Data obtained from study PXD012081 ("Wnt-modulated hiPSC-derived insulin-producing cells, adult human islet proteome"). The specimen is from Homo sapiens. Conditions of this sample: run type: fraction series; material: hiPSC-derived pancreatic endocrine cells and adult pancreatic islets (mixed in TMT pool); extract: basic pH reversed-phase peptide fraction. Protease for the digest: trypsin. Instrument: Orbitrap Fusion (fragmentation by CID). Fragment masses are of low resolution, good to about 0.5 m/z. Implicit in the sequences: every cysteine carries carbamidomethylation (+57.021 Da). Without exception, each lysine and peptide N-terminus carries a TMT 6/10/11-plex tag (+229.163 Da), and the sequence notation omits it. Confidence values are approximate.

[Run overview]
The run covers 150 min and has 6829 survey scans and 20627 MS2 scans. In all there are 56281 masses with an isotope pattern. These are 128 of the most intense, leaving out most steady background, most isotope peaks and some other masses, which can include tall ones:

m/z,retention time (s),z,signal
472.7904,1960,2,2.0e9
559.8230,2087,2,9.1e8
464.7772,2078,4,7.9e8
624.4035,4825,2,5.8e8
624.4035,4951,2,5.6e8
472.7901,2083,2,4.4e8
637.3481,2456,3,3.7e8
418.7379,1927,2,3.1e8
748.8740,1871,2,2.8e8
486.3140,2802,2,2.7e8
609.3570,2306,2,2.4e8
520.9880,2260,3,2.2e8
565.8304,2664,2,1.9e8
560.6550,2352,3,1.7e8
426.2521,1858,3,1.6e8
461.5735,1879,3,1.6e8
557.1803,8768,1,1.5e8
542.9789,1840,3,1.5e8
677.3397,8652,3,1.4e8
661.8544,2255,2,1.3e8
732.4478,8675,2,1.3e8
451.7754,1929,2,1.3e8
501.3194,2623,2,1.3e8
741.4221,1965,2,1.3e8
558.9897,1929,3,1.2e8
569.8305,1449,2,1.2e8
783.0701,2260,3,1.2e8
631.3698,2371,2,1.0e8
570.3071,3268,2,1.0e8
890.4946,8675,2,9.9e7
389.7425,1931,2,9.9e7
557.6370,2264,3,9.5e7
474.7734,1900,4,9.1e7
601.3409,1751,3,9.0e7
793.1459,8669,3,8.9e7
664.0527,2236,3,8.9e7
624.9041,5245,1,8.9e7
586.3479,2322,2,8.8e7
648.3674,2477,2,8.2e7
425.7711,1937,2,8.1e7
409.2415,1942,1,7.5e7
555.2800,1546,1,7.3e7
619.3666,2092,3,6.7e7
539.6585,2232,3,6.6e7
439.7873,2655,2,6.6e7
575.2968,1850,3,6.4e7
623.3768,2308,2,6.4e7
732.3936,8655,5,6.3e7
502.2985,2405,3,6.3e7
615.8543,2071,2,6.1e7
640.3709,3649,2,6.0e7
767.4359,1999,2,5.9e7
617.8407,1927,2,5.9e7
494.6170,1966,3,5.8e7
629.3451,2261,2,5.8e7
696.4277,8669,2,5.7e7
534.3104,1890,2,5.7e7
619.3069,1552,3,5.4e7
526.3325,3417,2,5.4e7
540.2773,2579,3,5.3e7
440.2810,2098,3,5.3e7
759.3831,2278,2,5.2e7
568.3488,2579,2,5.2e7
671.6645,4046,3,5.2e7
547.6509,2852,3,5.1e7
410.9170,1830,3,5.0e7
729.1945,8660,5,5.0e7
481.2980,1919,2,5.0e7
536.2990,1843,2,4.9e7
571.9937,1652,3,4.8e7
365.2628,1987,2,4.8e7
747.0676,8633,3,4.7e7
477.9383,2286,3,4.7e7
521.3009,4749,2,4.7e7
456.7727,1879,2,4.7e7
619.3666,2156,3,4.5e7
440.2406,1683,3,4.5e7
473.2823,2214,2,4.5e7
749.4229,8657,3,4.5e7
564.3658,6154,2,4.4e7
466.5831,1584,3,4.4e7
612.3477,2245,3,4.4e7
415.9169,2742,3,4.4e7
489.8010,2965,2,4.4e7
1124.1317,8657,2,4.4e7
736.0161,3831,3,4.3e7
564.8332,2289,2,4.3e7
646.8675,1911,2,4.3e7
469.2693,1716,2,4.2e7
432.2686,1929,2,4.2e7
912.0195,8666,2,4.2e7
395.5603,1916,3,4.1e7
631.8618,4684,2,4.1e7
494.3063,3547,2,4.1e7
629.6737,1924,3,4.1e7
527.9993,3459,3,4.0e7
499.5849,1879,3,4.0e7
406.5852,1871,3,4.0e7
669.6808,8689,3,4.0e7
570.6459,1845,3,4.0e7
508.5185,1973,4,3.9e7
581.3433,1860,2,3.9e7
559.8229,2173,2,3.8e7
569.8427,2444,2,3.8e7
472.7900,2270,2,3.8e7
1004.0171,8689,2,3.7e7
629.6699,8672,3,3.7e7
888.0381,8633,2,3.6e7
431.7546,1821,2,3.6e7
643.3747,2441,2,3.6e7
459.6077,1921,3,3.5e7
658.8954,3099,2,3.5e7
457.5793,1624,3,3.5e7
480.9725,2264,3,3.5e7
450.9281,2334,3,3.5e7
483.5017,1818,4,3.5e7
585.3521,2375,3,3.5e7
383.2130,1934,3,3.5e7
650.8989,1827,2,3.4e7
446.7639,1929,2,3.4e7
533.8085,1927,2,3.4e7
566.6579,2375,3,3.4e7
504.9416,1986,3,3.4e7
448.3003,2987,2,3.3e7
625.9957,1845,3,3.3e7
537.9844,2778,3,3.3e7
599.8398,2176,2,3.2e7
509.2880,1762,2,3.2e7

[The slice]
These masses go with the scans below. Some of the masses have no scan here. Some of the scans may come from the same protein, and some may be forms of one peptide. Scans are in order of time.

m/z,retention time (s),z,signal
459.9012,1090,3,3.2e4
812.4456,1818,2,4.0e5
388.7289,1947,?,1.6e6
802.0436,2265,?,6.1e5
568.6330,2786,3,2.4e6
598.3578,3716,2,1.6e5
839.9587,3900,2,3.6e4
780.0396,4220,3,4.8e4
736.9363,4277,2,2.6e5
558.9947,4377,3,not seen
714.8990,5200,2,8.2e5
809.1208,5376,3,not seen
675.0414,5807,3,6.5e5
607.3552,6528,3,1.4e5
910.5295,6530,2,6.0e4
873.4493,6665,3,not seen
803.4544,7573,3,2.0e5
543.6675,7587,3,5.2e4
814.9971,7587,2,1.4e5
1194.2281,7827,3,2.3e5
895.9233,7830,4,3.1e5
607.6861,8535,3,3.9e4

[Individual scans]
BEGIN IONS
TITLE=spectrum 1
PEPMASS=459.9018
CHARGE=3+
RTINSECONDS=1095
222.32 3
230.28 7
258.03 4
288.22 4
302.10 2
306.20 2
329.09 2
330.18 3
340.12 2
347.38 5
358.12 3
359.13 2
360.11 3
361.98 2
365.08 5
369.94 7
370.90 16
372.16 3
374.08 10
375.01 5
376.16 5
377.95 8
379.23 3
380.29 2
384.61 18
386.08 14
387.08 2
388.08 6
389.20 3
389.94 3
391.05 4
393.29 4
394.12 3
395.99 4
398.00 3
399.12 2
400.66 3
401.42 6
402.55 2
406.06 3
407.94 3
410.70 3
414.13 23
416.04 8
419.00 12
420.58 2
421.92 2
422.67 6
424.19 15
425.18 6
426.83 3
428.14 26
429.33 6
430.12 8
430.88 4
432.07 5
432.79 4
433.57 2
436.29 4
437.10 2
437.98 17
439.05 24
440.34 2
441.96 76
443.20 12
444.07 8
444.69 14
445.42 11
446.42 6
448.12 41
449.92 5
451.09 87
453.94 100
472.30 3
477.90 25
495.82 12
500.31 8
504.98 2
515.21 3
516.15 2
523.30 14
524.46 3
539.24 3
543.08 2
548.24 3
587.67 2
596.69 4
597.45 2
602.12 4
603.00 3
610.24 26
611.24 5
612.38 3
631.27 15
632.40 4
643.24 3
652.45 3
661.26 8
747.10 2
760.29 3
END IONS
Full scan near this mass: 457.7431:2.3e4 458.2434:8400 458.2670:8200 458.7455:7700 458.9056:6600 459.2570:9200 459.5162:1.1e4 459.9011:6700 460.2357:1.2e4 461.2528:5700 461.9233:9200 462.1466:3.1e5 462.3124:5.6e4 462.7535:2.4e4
Ions assigned: -
Likeliest peptide: none found

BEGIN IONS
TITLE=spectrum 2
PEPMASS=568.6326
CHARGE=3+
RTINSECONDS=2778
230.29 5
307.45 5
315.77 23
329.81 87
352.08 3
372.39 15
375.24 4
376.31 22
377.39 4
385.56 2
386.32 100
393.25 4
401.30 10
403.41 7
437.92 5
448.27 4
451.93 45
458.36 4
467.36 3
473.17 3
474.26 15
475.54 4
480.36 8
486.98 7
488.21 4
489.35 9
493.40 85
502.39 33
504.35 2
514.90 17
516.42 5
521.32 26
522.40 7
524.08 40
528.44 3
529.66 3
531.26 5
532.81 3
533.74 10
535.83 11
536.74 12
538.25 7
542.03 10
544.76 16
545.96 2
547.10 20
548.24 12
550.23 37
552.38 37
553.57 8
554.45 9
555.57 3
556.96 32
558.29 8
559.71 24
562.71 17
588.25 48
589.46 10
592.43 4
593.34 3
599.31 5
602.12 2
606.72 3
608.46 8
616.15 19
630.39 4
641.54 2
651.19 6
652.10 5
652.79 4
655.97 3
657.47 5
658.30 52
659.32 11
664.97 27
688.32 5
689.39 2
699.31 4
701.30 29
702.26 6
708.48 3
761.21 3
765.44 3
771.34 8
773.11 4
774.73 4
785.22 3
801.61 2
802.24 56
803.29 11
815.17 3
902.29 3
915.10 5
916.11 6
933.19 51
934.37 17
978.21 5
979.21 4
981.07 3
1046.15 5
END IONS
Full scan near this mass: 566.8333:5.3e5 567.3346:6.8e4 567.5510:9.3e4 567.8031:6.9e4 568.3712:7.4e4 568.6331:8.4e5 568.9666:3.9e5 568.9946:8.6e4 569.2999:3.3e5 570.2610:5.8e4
Ions assigned:
329.81  b3++
386.32  b4++
451.93  b5++
474.26  y4+
493.40  b6-H2O++ or a2+
502.39  b6++
514.90  y9-H2O++
521.32  b2+
522.40  b2+ isotope
524.08  y9++
562.71  p-H2O+++
588.25  y5+
616.15  b8++
630.39  a3+
658.30  b3+
659.32  b3+ isotope
701.30  y6+
702.26  y6+ isotope
771.34  b4+
802.24  y7+
803.29  y7+ isotope
Likeliest peptide: YQHLMTINANNR
Chance of being right: 99%
Other possibilities: n/a

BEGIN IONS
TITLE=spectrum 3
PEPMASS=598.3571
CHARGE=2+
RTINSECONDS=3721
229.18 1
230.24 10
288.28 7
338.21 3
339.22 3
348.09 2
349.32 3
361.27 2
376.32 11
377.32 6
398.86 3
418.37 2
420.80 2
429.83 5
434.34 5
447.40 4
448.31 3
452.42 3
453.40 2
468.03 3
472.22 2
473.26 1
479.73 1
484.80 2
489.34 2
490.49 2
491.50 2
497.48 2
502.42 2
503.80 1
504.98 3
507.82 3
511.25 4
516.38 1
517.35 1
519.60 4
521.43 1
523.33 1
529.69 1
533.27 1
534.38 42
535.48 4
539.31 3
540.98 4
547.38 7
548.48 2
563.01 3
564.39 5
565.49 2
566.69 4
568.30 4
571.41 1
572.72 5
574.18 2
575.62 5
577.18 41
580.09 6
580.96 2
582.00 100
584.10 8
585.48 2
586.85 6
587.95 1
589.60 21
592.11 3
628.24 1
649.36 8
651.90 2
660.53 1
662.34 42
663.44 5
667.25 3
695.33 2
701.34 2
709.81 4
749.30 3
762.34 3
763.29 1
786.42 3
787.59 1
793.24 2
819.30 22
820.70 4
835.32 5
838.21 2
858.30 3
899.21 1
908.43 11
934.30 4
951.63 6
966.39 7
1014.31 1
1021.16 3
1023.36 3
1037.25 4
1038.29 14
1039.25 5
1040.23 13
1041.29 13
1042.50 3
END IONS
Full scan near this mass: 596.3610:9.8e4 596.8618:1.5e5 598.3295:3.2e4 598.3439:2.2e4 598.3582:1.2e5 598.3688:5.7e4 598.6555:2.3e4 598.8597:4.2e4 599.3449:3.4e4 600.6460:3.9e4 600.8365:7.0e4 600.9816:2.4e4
Ions assigned:
349.32  a1+
376.32  y1+
377.32  b1+
434.34  b2+
447.40  y2+
534.38  y3+
535.48  y3+ isotope
547.38  b3+
548.48  b3+ isotope
589.60  p-H2O++
649.36  y4+
662.34  b4+
663.44  b4+ isotope
Likeliest peptide: FGLDSAK
Chance of being right: 99%
Other possibilities: n/a

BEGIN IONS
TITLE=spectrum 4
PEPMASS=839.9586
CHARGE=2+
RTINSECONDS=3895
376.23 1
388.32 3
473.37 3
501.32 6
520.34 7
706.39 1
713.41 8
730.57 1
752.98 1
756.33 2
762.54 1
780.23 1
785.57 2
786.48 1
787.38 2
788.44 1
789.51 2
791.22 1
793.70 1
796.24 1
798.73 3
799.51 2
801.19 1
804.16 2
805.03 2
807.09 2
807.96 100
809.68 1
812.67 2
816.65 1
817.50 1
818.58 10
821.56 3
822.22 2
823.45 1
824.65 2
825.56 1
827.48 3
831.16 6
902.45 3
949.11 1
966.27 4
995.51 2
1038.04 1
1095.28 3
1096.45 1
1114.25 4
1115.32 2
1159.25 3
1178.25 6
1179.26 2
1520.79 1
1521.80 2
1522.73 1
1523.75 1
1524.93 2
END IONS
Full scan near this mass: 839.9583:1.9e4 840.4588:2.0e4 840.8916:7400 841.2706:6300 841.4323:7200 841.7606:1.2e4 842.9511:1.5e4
Ions assigned:
388.32  b2+
473.37  a3+
501.32  b3+
520.34  y3+
713.41  b5+
831.16  p-H2O++
Likeliest peptide: GTIPDM(+15.99)IADSGK
Chance of being right: 99%
Other possibilities: n/a

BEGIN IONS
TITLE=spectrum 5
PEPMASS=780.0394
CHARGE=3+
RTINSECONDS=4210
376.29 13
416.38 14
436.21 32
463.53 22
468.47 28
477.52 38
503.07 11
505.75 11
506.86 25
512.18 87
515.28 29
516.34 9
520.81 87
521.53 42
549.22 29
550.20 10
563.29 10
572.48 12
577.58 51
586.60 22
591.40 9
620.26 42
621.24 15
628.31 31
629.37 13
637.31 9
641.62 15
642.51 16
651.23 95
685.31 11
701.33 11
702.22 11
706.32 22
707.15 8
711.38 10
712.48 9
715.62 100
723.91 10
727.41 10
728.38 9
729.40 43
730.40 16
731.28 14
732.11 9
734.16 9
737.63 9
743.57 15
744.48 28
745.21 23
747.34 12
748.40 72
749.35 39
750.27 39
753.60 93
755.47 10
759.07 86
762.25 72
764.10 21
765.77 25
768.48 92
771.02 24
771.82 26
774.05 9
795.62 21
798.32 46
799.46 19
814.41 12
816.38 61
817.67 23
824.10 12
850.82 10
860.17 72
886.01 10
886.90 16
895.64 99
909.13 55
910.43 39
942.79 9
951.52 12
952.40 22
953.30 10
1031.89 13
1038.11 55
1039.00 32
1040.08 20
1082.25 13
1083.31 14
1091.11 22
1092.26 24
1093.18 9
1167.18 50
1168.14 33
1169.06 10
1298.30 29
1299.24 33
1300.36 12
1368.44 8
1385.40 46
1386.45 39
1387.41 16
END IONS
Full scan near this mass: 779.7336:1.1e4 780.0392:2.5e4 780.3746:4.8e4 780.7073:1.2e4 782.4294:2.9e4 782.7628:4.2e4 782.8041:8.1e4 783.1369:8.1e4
Ions assigned:
436.21  y3+
515.28  b3+
516.34  b3+ isotope
520.81  b8++
549.22  y4+
550.20  y4+ isotope
620.26  y5+
621.24  y5+ isotope
628.31  b4+
629.37  b4+ isotope
651.23  b10++
711.38  b5-H2O+
715.62  b11++
729.40  b5+
730.40  b5+ isotope
762.25  y12++
774.05  p-H2O+++
816.38  b6+
860.17  b13++
895.64  b14++
909.13  y7+
1031.89  b16++
1038.11  y8+
1039.00  y8+ isotope
1167.18  y9+
1168.14  y9+ isotope
1298.30  y10+
1385.40  y11+
1386.45  y11+ isotope
Likeliest peptide: SVVLTSHSMEECEALCTR
Chance of being right: 99%
Other possibilities: n/a

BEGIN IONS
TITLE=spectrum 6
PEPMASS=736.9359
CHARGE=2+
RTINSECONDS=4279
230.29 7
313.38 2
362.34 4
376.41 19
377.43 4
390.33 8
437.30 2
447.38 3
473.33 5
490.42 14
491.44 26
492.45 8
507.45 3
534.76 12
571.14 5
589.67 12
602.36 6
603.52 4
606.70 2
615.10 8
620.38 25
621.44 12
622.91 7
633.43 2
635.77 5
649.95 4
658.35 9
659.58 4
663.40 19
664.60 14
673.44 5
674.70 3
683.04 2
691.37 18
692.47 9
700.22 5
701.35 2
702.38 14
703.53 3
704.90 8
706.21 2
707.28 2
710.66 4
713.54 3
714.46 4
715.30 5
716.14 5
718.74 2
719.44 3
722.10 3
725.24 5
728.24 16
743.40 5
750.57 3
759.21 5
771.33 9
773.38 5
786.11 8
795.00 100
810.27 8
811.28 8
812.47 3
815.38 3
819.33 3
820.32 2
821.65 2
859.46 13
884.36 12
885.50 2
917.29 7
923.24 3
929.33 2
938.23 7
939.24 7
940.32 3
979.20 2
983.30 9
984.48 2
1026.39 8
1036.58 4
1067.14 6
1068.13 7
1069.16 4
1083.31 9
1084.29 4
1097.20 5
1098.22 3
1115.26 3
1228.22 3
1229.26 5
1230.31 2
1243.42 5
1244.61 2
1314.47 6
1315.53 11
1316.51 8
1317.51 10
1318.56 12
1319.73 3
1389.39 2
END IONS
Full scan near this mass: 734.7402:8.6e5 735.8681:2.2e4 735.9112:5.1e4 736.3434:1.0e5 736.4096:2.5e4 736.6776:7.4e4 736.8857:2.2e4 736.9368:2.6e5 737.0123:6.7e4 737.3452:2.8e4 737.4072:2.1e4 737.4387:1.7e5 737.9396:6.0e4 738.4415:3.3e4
Ions assigned:
376.41  y1+
377.43  y1+ isotope
390.33  b1+
490.42  y2+
658.35  b4+
702.38  y4+
703.53  y4+ isotope
771.33  b5+
815.38  y5+
884.36  b6+
885.50  b6+ isotope
983.30  b7+
984.48  b7+ isotope
Likeliest peptide: CGPNILVNK
Chance of being right: 99%
Other possibilities: n/a

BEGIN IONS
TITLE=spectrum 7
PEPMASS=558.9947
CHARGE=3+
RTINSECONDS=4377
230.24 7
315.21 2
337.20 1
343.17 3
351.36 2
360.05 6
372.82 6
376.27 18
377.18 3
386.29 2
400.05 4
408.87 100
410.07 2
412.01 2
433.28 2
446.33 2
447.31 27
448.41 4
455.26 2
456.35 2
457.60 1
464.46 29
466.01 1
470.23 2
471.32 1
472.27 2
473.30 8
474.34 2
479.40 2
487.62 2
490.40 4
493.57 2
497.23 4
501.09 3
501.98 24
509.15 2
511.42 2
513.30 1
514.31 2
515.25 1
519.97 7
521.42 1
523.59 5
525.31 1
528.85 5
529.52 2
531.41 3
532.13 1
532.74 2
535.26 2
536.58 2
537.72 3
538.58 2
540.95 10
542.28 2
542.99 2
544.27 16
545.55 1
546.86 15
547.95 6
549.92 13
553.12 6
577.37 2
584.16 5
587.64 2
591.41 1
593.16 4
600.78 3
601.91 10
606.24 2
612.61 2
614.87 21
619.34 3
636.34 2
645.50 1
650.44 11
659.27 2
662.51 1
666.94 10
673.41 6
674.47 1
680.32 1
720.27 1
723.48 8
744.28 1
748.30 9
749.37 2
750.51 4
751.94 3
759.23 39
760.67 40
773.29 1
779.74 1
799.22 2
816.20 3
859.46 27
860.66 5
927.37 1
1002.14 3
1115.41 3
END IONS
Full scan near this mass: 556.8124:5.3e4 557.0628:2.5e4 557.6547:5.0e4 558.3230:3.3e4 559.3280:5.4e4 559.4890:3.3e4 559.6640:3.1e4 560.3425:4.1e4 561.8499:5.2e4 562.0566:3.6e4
Ions assigned:
376.27  y1+
377.18  y1+ isotope
408.87  b5++
447.31  y2+
448.41  y2+ isotope
501.98  b6++
531.41  y7++
614.87  b8++
650.44  b9++
673.41  y4+
674.47  y4+ isotope
859.46  y5+
860.66  y5+ isotope
1115.41  b7+
Likeliest peptide: RNNSDWLLAK
Chance of being right: 99%
Other possibilities: n/a

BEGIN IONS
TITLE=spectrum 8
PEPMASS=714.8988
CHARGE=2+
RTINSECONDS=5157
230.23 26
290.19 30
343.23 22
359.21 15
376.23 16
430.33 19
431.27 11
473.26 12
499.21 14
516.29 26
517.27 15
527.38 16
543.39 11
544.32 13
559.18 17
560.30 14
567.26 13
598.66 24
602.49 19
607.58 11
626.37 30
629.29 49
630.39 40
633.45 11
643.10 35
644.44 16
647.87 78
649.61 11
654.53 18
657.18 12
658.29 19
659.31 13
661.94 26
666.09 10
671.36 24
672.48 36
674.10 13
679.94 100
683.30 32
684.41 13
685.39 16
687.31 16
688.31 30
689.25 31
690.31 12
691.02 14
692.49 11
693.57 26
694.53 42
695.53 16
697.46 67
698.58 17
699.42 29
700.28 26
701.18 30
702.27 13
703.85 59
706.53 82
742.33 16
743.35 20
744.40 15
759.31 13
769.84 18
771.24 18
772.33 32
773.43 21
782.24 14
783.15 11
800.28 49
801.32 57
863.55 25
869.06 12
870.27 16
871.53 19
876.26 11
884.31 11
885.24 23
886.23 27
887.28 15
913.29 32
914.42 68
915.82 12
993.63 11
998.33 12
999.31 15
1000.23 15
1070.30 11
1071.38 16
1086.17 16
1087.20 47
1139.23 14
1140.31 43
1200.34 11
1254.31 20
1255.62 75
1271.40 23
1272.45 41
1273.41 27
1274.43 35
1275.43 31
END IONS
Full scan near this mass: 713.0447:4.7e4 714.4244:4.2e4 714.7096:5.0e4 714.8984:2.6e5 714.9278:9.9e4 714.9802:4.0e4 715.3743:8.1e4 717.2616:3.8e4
Ions assigned:
290.19  y2+
343.23  b1+
430.33  b2+
516.29  y4+
543.39  b3+
629.29  y5+
671.36  b4+
782.24  b5-H2O+
800.28  b5+
886.23  y7+
887.28  y7+ isotope
913.29  b6+
999.31  y8+
Likeliest peptide: LSLQELPEDR
Chance of being right: 99%
Other possibilities: n/a

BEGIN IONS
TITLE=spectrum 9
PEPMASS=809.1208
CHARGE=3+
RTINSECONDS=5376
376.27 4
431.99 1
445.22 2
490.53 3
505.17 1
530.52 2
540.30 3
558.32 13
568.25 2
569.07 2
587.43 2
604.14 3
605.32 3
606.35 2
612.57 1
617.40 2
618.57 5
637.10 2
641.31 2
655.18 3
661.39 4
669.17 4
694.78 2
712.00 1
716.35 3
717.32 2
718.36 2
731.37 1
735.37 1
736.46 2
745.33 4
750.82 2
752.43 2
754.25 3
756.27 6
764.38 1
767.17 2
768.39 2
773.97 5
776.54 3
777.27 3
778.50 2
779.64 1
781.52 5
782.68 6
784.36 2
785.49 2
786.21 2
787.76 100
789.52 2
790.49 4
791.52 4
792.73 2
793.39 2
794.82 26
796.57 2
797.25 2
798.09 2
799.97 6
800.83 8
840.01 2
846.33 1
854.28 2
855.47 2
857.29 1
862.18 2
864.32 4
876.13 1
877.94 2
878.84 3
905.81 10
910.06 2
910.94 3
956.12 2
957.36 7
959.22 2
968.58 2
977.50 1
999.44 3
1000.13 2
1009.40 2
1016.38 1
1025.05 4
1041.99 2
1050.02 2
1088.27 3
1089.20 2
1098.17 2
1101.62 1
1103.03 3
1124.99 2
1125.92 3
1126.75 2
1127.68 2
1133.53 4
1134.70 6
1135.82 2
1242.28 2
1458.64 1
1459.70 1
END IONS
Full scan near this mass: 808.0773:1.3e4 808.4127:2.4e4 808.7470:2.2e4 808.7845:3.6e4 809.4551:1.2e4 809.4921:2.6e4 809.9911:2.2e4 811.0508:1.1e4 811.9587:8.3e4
Ions assigned:
376.27  y1+
605.32  b3+
716.35  y4-H2O+
1025.05  b13++
Likeliest peptide: IFDNM(+15.99)KLPEQQTEK at M+1
Chance of being right: 80%
Other possibilities: n/a

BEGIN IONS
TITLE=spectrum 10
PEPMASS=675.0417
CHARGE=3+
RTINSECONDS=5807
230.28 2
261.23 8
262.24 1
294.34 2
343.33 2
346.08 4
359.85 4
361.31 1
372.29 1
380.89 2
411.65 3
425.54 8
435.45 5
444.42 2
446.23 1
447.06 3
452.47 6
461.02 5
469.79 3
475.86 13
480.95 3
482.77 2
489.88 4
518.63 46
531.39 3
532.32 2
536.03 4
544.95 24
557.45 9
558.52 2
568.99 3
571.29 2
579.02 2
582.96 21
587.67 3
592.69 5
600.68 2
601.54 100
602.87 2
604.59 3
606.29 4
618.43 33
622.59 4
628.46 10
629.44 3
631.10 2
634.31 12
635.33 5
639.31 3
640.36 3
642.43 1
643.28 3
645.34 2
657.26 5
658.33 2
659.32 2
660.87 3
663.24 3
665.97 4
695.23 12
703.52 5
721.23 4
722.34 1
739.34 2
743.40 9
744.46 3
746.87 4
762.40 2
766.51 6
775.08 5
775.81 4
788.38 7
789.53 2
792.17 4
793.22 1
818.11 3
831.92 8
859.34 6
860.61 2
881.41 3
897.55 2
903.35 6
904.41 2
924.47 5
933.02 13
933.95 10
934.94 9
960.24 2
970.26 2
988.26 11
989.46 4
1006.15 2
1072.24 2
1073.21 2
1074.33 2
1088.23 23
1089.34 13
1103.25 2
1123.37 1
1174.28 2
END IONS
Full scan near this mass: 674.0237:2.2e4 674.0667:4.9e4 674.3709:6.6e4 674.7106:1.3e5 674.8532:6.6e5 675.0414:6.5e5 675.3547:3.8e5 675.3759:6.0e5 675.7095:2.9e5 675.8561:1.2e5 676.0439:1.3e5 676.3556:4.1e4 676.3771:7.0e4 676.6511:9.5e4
Ions assigned:
518.63  b5++
582.96  b6++
618.43  b7++ or y6+
746.87  b10++
788.38  y8+
789.53  y8+ isotope
831.92  b12++
859.34  y9+
881.41  b13++
988.26  y10+
Likeliest peptide: KMMADEALGSGLVSR
Chance of being right: 99%
Other possibilities: n/a

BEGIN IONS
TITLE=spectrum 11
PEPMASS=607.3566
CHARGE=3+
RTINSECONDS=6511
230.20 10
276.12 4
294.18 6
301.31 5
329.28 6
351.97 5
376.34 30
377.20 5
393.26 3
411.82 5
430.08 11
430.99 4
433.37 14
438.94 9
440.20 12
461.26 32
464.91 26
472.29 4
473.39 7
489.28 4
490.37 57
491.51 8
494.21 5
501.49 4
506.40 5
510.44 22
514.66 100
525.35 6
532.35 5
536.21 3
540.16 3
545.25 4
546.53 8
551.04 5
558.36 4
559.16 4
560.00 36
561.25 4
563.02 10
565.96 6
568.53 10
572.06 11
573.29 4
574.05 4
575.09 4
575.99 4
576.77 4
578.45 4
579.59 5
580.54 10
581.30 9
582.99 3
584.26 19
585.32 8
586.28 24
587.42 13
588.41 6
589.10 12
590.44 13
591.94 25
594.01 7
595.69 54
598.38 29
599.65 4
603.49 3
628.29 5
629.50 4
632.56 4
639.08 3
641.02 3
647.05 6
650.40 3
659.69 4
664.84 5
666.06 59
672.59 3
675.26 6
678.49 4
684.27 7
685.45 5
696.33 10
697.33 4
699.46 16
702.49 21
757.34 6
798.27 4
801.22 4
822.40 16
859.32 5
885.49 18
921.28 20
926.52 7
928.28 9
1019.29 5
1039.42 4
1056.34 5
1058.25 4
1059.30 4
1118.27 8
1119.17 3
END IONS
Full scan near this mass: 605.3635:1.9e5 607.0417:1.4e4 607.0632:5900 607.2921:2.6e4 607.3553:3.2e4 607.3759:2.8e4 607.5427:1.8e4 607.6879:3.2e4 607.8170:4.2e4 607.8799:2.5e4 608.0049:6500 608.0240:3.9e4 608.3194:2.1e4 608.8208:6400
Ions assigned:
376.34  y1+
377.20  y1+ isotope
490.37  y2+
491.51  y2+ isotope
510.44  b6++
560.00  b7++
563.02  y7++
568.53  b3+
603.49  y3+
666.06  b9++
678.49  b4-H2O+
696.33  b4+
697.33  b4+ isotope
702.49  y4+
Likeliest peptide: QPIQYCVVINK
Chance of being right: 99%
Other possibilities: n/a

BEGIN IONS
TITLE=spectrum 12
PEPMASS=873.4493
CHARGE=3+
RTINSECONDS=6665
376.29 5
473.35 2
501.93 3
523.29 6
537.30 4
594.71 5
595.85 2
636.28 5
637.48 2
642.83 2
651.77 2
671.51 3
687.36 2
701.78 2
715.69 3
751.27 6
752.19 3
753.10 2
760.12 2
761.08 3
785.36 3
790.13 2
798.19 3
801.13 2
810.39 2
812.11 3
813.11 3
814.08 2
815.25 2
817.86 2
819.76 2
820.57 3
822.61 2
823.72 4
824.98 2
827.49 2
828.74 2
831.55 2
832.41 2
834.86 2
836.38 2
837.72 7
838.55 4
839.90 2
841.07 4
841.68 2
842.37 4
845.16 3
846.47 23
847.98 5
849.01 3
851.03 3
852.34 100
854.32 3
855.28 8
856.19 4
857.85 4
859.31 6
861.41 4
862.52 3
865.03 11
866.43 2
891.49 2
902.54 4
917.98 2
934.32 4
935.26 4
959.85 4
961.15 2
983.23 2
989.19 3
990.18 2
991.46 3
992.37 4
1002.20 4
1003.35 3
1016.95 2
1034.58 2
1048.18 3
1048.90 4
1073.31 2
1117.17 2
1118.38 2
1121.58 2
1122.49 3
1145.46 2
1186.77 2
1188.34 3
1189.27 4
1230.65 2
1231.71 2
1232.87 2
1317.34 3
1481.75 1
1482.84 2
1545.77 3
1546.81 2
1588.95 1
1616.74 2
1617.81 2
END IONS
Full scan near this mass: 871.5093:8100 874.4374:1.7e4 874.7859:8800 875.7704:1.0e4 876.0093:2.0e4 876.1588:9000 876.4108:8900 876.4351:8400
Ions assigned:
523.29  y2+
636.28  y3+
637.48  y3+ isotope
815.25  y12++
859.31  b5-NH3+
865.03  y5+
934.32  b14++
1073.31  y7+
1317.34  b9+
1545.77  b11+
1546.81  b11+ isotope
1616.74  b12+
1617.81  b12+ isotope
Likeliest peptide: QQM(+15.99)QDIQAEIDAHNDIFK
Chance of being right: 99%
Other possibilities: n/a

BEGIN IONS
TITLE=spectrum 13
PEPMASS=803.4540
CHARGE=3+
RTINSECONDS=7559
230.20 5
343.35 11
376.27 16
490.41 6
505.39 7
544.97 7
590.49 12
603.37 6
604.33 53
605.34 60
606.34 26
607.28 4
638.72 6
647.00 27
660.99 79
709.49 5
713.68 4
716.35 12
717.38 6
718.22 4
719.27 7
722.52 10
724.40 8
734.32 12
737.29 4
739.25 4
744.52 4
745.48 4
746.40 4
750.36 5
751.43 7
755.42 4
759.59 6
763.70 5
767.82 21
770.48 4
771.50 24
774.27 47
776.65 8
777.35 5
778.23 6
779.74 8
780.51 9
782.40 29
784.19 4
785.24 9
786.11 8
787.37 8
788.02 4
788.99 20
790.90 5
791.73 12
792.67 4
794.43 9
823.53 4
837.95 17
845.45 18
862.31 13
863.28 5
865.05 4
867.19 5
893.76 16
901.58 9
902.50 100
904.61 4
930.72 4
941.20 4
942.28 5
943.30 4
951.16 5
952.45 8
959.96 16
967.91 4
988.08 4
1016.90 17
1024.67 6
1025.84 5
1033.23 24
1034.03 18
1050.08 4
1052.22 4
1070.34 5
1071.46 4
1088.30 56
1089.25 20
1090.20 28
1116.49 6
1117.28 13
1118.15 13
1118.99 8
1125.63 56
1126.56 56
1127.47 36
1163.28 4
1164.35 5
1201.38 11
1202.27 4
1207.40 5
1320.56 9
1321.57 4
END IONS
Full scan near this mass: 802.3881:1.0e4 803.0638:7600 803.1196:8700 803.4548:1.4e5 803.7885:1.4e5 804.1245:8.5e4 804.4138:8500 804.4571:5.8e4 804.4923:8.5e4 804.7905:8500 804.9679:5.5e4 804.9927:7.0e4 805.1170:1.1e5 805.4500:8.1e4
Ions assigned:
343.35  b1+
376.27  y1+
490.41  b2+
505.39  y2+
544.97  y7++
604.33  b6++
605.34  b3+
660.99  b7++
709.49  b8++
716.35  y4-H2O+
719.27  b4+
734.32  y4+
774.27  b9++
837.95  b10++
845.45  y10++ or y5-NH3+
862.31  y5+
863.28  y5+ isotope
952.45  b12++
959.96  y12++
1016.90  b13++
1088.30  y7+
1089.25  y7+ isotope
Likeliest peptide: IFDNMKLPEQQTEK
Chance of being right: 99%
Other possibilities: n/a

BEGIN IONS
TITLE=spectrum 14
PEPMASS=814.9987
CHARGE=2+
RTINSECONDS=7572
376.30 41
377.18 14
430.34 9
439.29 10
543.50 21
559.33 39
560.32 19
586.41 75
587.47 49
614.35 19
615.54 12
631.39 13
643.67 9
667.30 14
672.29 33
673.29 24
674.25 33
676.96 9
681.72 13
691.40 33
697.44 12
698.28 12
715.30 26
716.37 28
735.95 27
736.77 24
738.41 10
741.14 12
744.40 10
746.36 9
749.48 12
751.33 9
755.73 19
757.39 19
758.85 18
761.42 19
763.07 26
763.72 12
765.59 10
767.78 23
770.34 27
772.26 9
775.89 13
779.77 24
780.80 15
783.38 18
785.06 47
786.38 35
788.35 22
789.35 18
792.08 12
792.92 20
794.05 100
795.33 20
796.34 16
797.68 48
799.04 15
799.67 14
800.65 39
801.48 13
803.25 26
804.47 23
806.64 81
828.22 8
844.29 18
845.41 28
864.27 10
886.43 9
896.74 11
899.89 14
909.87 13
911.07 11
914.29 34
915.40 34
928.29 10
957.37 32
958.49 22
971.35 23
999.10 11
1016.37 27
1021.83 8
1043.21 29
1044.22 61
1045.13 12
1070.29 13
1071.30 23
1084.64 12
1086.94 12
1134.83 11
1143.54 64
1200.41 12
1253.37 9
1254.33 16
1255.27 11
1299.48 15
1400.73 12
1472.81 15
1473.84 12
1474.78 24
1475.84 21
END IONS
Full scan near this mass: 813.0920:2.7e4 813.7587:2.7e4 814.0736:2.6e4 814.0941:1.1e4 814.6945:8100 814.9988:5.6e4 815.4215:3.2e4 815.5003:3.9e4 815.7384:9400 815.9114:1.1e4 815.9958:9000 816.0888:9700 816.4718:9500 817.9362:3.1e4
Ions assigned:
376.30  y1+
377.18  y1+ isotope
559.33  b3+
560.32  b3+ isotope
586.41  y3+
672.29  b4+
698.28  y4-NH3+
715.30  y4+
844.29  y5+
914.29  b6+
957.37  y6+
958.49  y6+ isotope
Likeliest peptide: TVELIEEPIK
Chance of being right: 99%
Other possibilities: n/a

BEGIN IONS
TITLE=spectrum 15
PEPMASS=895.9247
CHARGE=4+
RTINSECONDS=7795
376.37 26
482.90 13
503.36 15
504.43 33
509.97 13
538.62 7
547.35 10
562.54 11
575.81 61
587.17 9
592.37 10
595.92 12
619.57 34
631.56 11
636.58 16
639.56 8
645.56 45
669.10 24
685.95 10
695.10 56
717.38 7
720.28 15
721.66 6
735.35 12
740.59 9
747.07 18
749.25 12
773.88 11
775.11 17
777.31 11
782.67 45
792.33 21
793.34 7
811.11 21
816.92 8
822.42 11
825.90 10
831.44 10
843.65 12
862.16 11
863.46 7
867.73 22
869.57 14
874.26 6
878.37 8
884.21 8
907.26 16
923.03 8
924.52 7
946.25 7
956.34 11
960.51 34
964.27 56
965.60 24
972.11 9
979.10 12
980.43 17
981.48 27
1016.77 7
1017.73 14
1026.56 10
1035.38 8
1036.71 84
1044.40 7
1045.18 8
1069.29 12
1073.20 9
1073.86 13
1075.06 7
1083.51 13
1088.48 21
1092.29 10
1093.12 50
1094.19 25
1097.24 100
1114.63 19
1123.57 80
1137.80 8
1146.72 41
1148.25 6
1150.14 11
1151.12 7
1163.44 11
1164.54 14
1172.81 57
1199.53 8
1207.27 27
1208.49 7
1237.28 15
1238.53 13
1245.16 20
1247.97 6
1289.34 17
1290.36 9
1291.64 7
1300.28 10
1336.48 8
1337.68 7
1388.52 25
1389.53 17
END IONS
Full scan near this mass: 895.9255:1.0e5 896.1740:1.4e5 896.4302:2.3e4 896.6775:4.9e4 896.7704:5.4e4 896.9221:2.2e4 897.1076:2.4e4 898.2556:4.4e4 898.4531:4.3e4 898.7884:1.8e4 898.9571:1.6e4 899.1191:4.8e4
Ions assigned:
376.37  y1+
482.90  y7++
504.43  y2+
575.81  y8++
592.37  b3+
619.57  y9++
717.38  y4-H2O+
720.28  b4+
735.35  y4+
747.07  y12++
777.31  b5+
792.33  y5+
793.34  y5+ isotope
811.11  y13++
874.26  b6-H2O+
907.26  y6+
924.52  b16++
964.27  y7+
972.11  b17-H2O++
1045.18  b18++
1097.24  y18++
1146.72  y19++
1172.81  b21++
1207.27  b22-H2O++
1300.28  b23-H2O++
1336.48  y10+ or y24-H2O++
1388.52  b12+
1389.53  b12+ isotope
Likeliest peptide: DSCQGDSGGPVVCNGQLQGVVSWGDGCAQK
Chance of being right: 99%
Other possibilities: n/a

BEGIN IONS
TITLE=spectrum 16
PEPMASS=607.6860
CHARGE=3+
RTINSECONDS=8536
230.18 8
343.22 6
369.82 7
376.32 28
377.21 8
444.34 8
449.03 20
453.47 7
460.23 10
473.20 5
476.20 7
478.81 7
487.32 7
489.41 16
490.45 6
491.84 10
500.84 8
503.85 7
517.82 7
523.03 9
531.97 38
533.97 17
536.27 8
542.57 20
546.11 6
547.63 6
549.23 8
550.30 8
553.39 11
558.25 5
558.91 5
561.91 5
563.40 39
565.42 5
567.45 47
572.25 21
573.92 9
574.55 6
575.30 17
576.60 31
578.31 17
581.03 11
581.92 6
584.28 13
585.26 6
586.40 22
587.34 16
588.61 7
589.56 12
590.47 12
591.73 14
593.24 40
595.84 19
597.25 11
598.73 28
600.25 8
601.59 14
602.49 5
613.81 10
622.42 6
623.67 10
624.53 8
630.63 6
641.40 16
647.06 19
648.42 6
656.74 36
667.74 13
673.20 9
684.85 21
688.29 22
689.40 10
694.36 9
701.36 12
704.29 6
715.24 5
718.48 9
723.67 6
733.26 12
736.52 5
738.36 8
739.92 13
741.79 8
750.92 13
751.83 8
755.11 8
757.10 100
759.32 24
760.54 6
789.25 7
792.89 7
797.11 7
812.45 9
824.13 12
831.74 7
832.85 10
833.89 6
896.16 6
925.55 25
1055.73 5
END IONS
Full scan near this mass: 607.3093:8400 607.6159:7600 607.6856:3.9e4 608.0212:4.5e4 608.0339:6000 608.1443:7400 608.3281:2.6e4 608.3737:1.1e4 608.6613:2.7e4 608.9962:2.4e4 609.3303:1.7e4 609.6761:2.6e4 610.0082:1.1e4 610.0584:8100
Ions assigned:
343.22  b1+
449.03  y8++
476.20  y4+
531.97  b8++
533.97  y10++
567.45  b9++
575.30  y5+
598.73  y11++
688.29  y6+
689.40  y6+ isotope
739.92  y14++
759.32  y7+
812.45  b6+
824.13  b14++
925.55  b7+
Likeliest peptide: LPSVEGLHAIVVSDR
Chance of being right: 95%
Other possibilities: n/a

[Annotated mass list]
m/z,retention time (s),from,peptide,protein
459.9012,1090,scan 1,unknown,-
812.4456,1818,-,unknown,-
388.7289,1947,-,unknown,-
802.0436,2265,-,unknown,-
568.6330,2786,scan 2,YQHLMTINANNR,SMARCAD1
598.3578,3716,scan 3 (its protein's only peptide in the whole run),FGLDSAK,NAALAD2 (rests on one peptide)
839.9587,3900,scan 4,GTIPDM(+15.99)IADSGK,NAE1
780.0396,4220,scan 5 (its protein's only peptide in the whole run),SVVLTSHSMEECEALCTR,ABCA2 (or a close relative) (rests on one peptide)
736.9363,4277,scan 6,CGPNILVNK,EFL1
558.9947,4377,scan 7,RNNSDWLLAK,NUDT12
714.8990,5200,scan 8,LSLQELPEDR,NDNF
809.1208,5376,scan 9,IFDNM(+15.99)KLPEQQTEK at M+1 (uncertain),"ARFGEF1, if the peptide is right"
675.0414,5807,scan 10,KMMADEALGSGLVSR,ECH1
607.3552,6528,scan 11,QPIQYCVVINK,NDNF
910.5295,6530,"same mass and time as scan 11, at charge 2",QPIQYCVVINK,NDNF
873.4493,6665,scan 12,QQM(+15.99)QDIQAEIDAHNDIFK,UTRN
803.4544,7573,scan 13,IFDNMKLPEQQTEK,ARFGEF1
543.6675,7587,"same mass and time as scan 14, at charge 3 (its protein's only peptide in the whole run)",TVELIEEPIK,MANBA (rests on one peptide)
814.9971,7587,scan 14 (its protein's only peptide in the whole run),TVELIEEPIK,MANBA (rests on one peptide)
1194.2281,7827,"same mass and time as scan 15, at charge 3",DSCQGDSGGPVVCNGQLQGVVSWGDGCAQK,PRSS1
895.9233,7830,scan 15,DSCQGDSGGPVVCNGQLQGVVSWGDGCAQK,PRSS1
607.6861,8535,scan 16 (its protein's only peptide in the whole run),LPSVEGLHAIVVSDR,LAMTOR3 (rests on one peptide)

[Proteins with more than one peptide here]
- Scans 8 and 11: 2 peptides of Protein NDNF (NDNF, Q8TB73). These scans cover residues 90-99 and 207-217 of its 568 residues.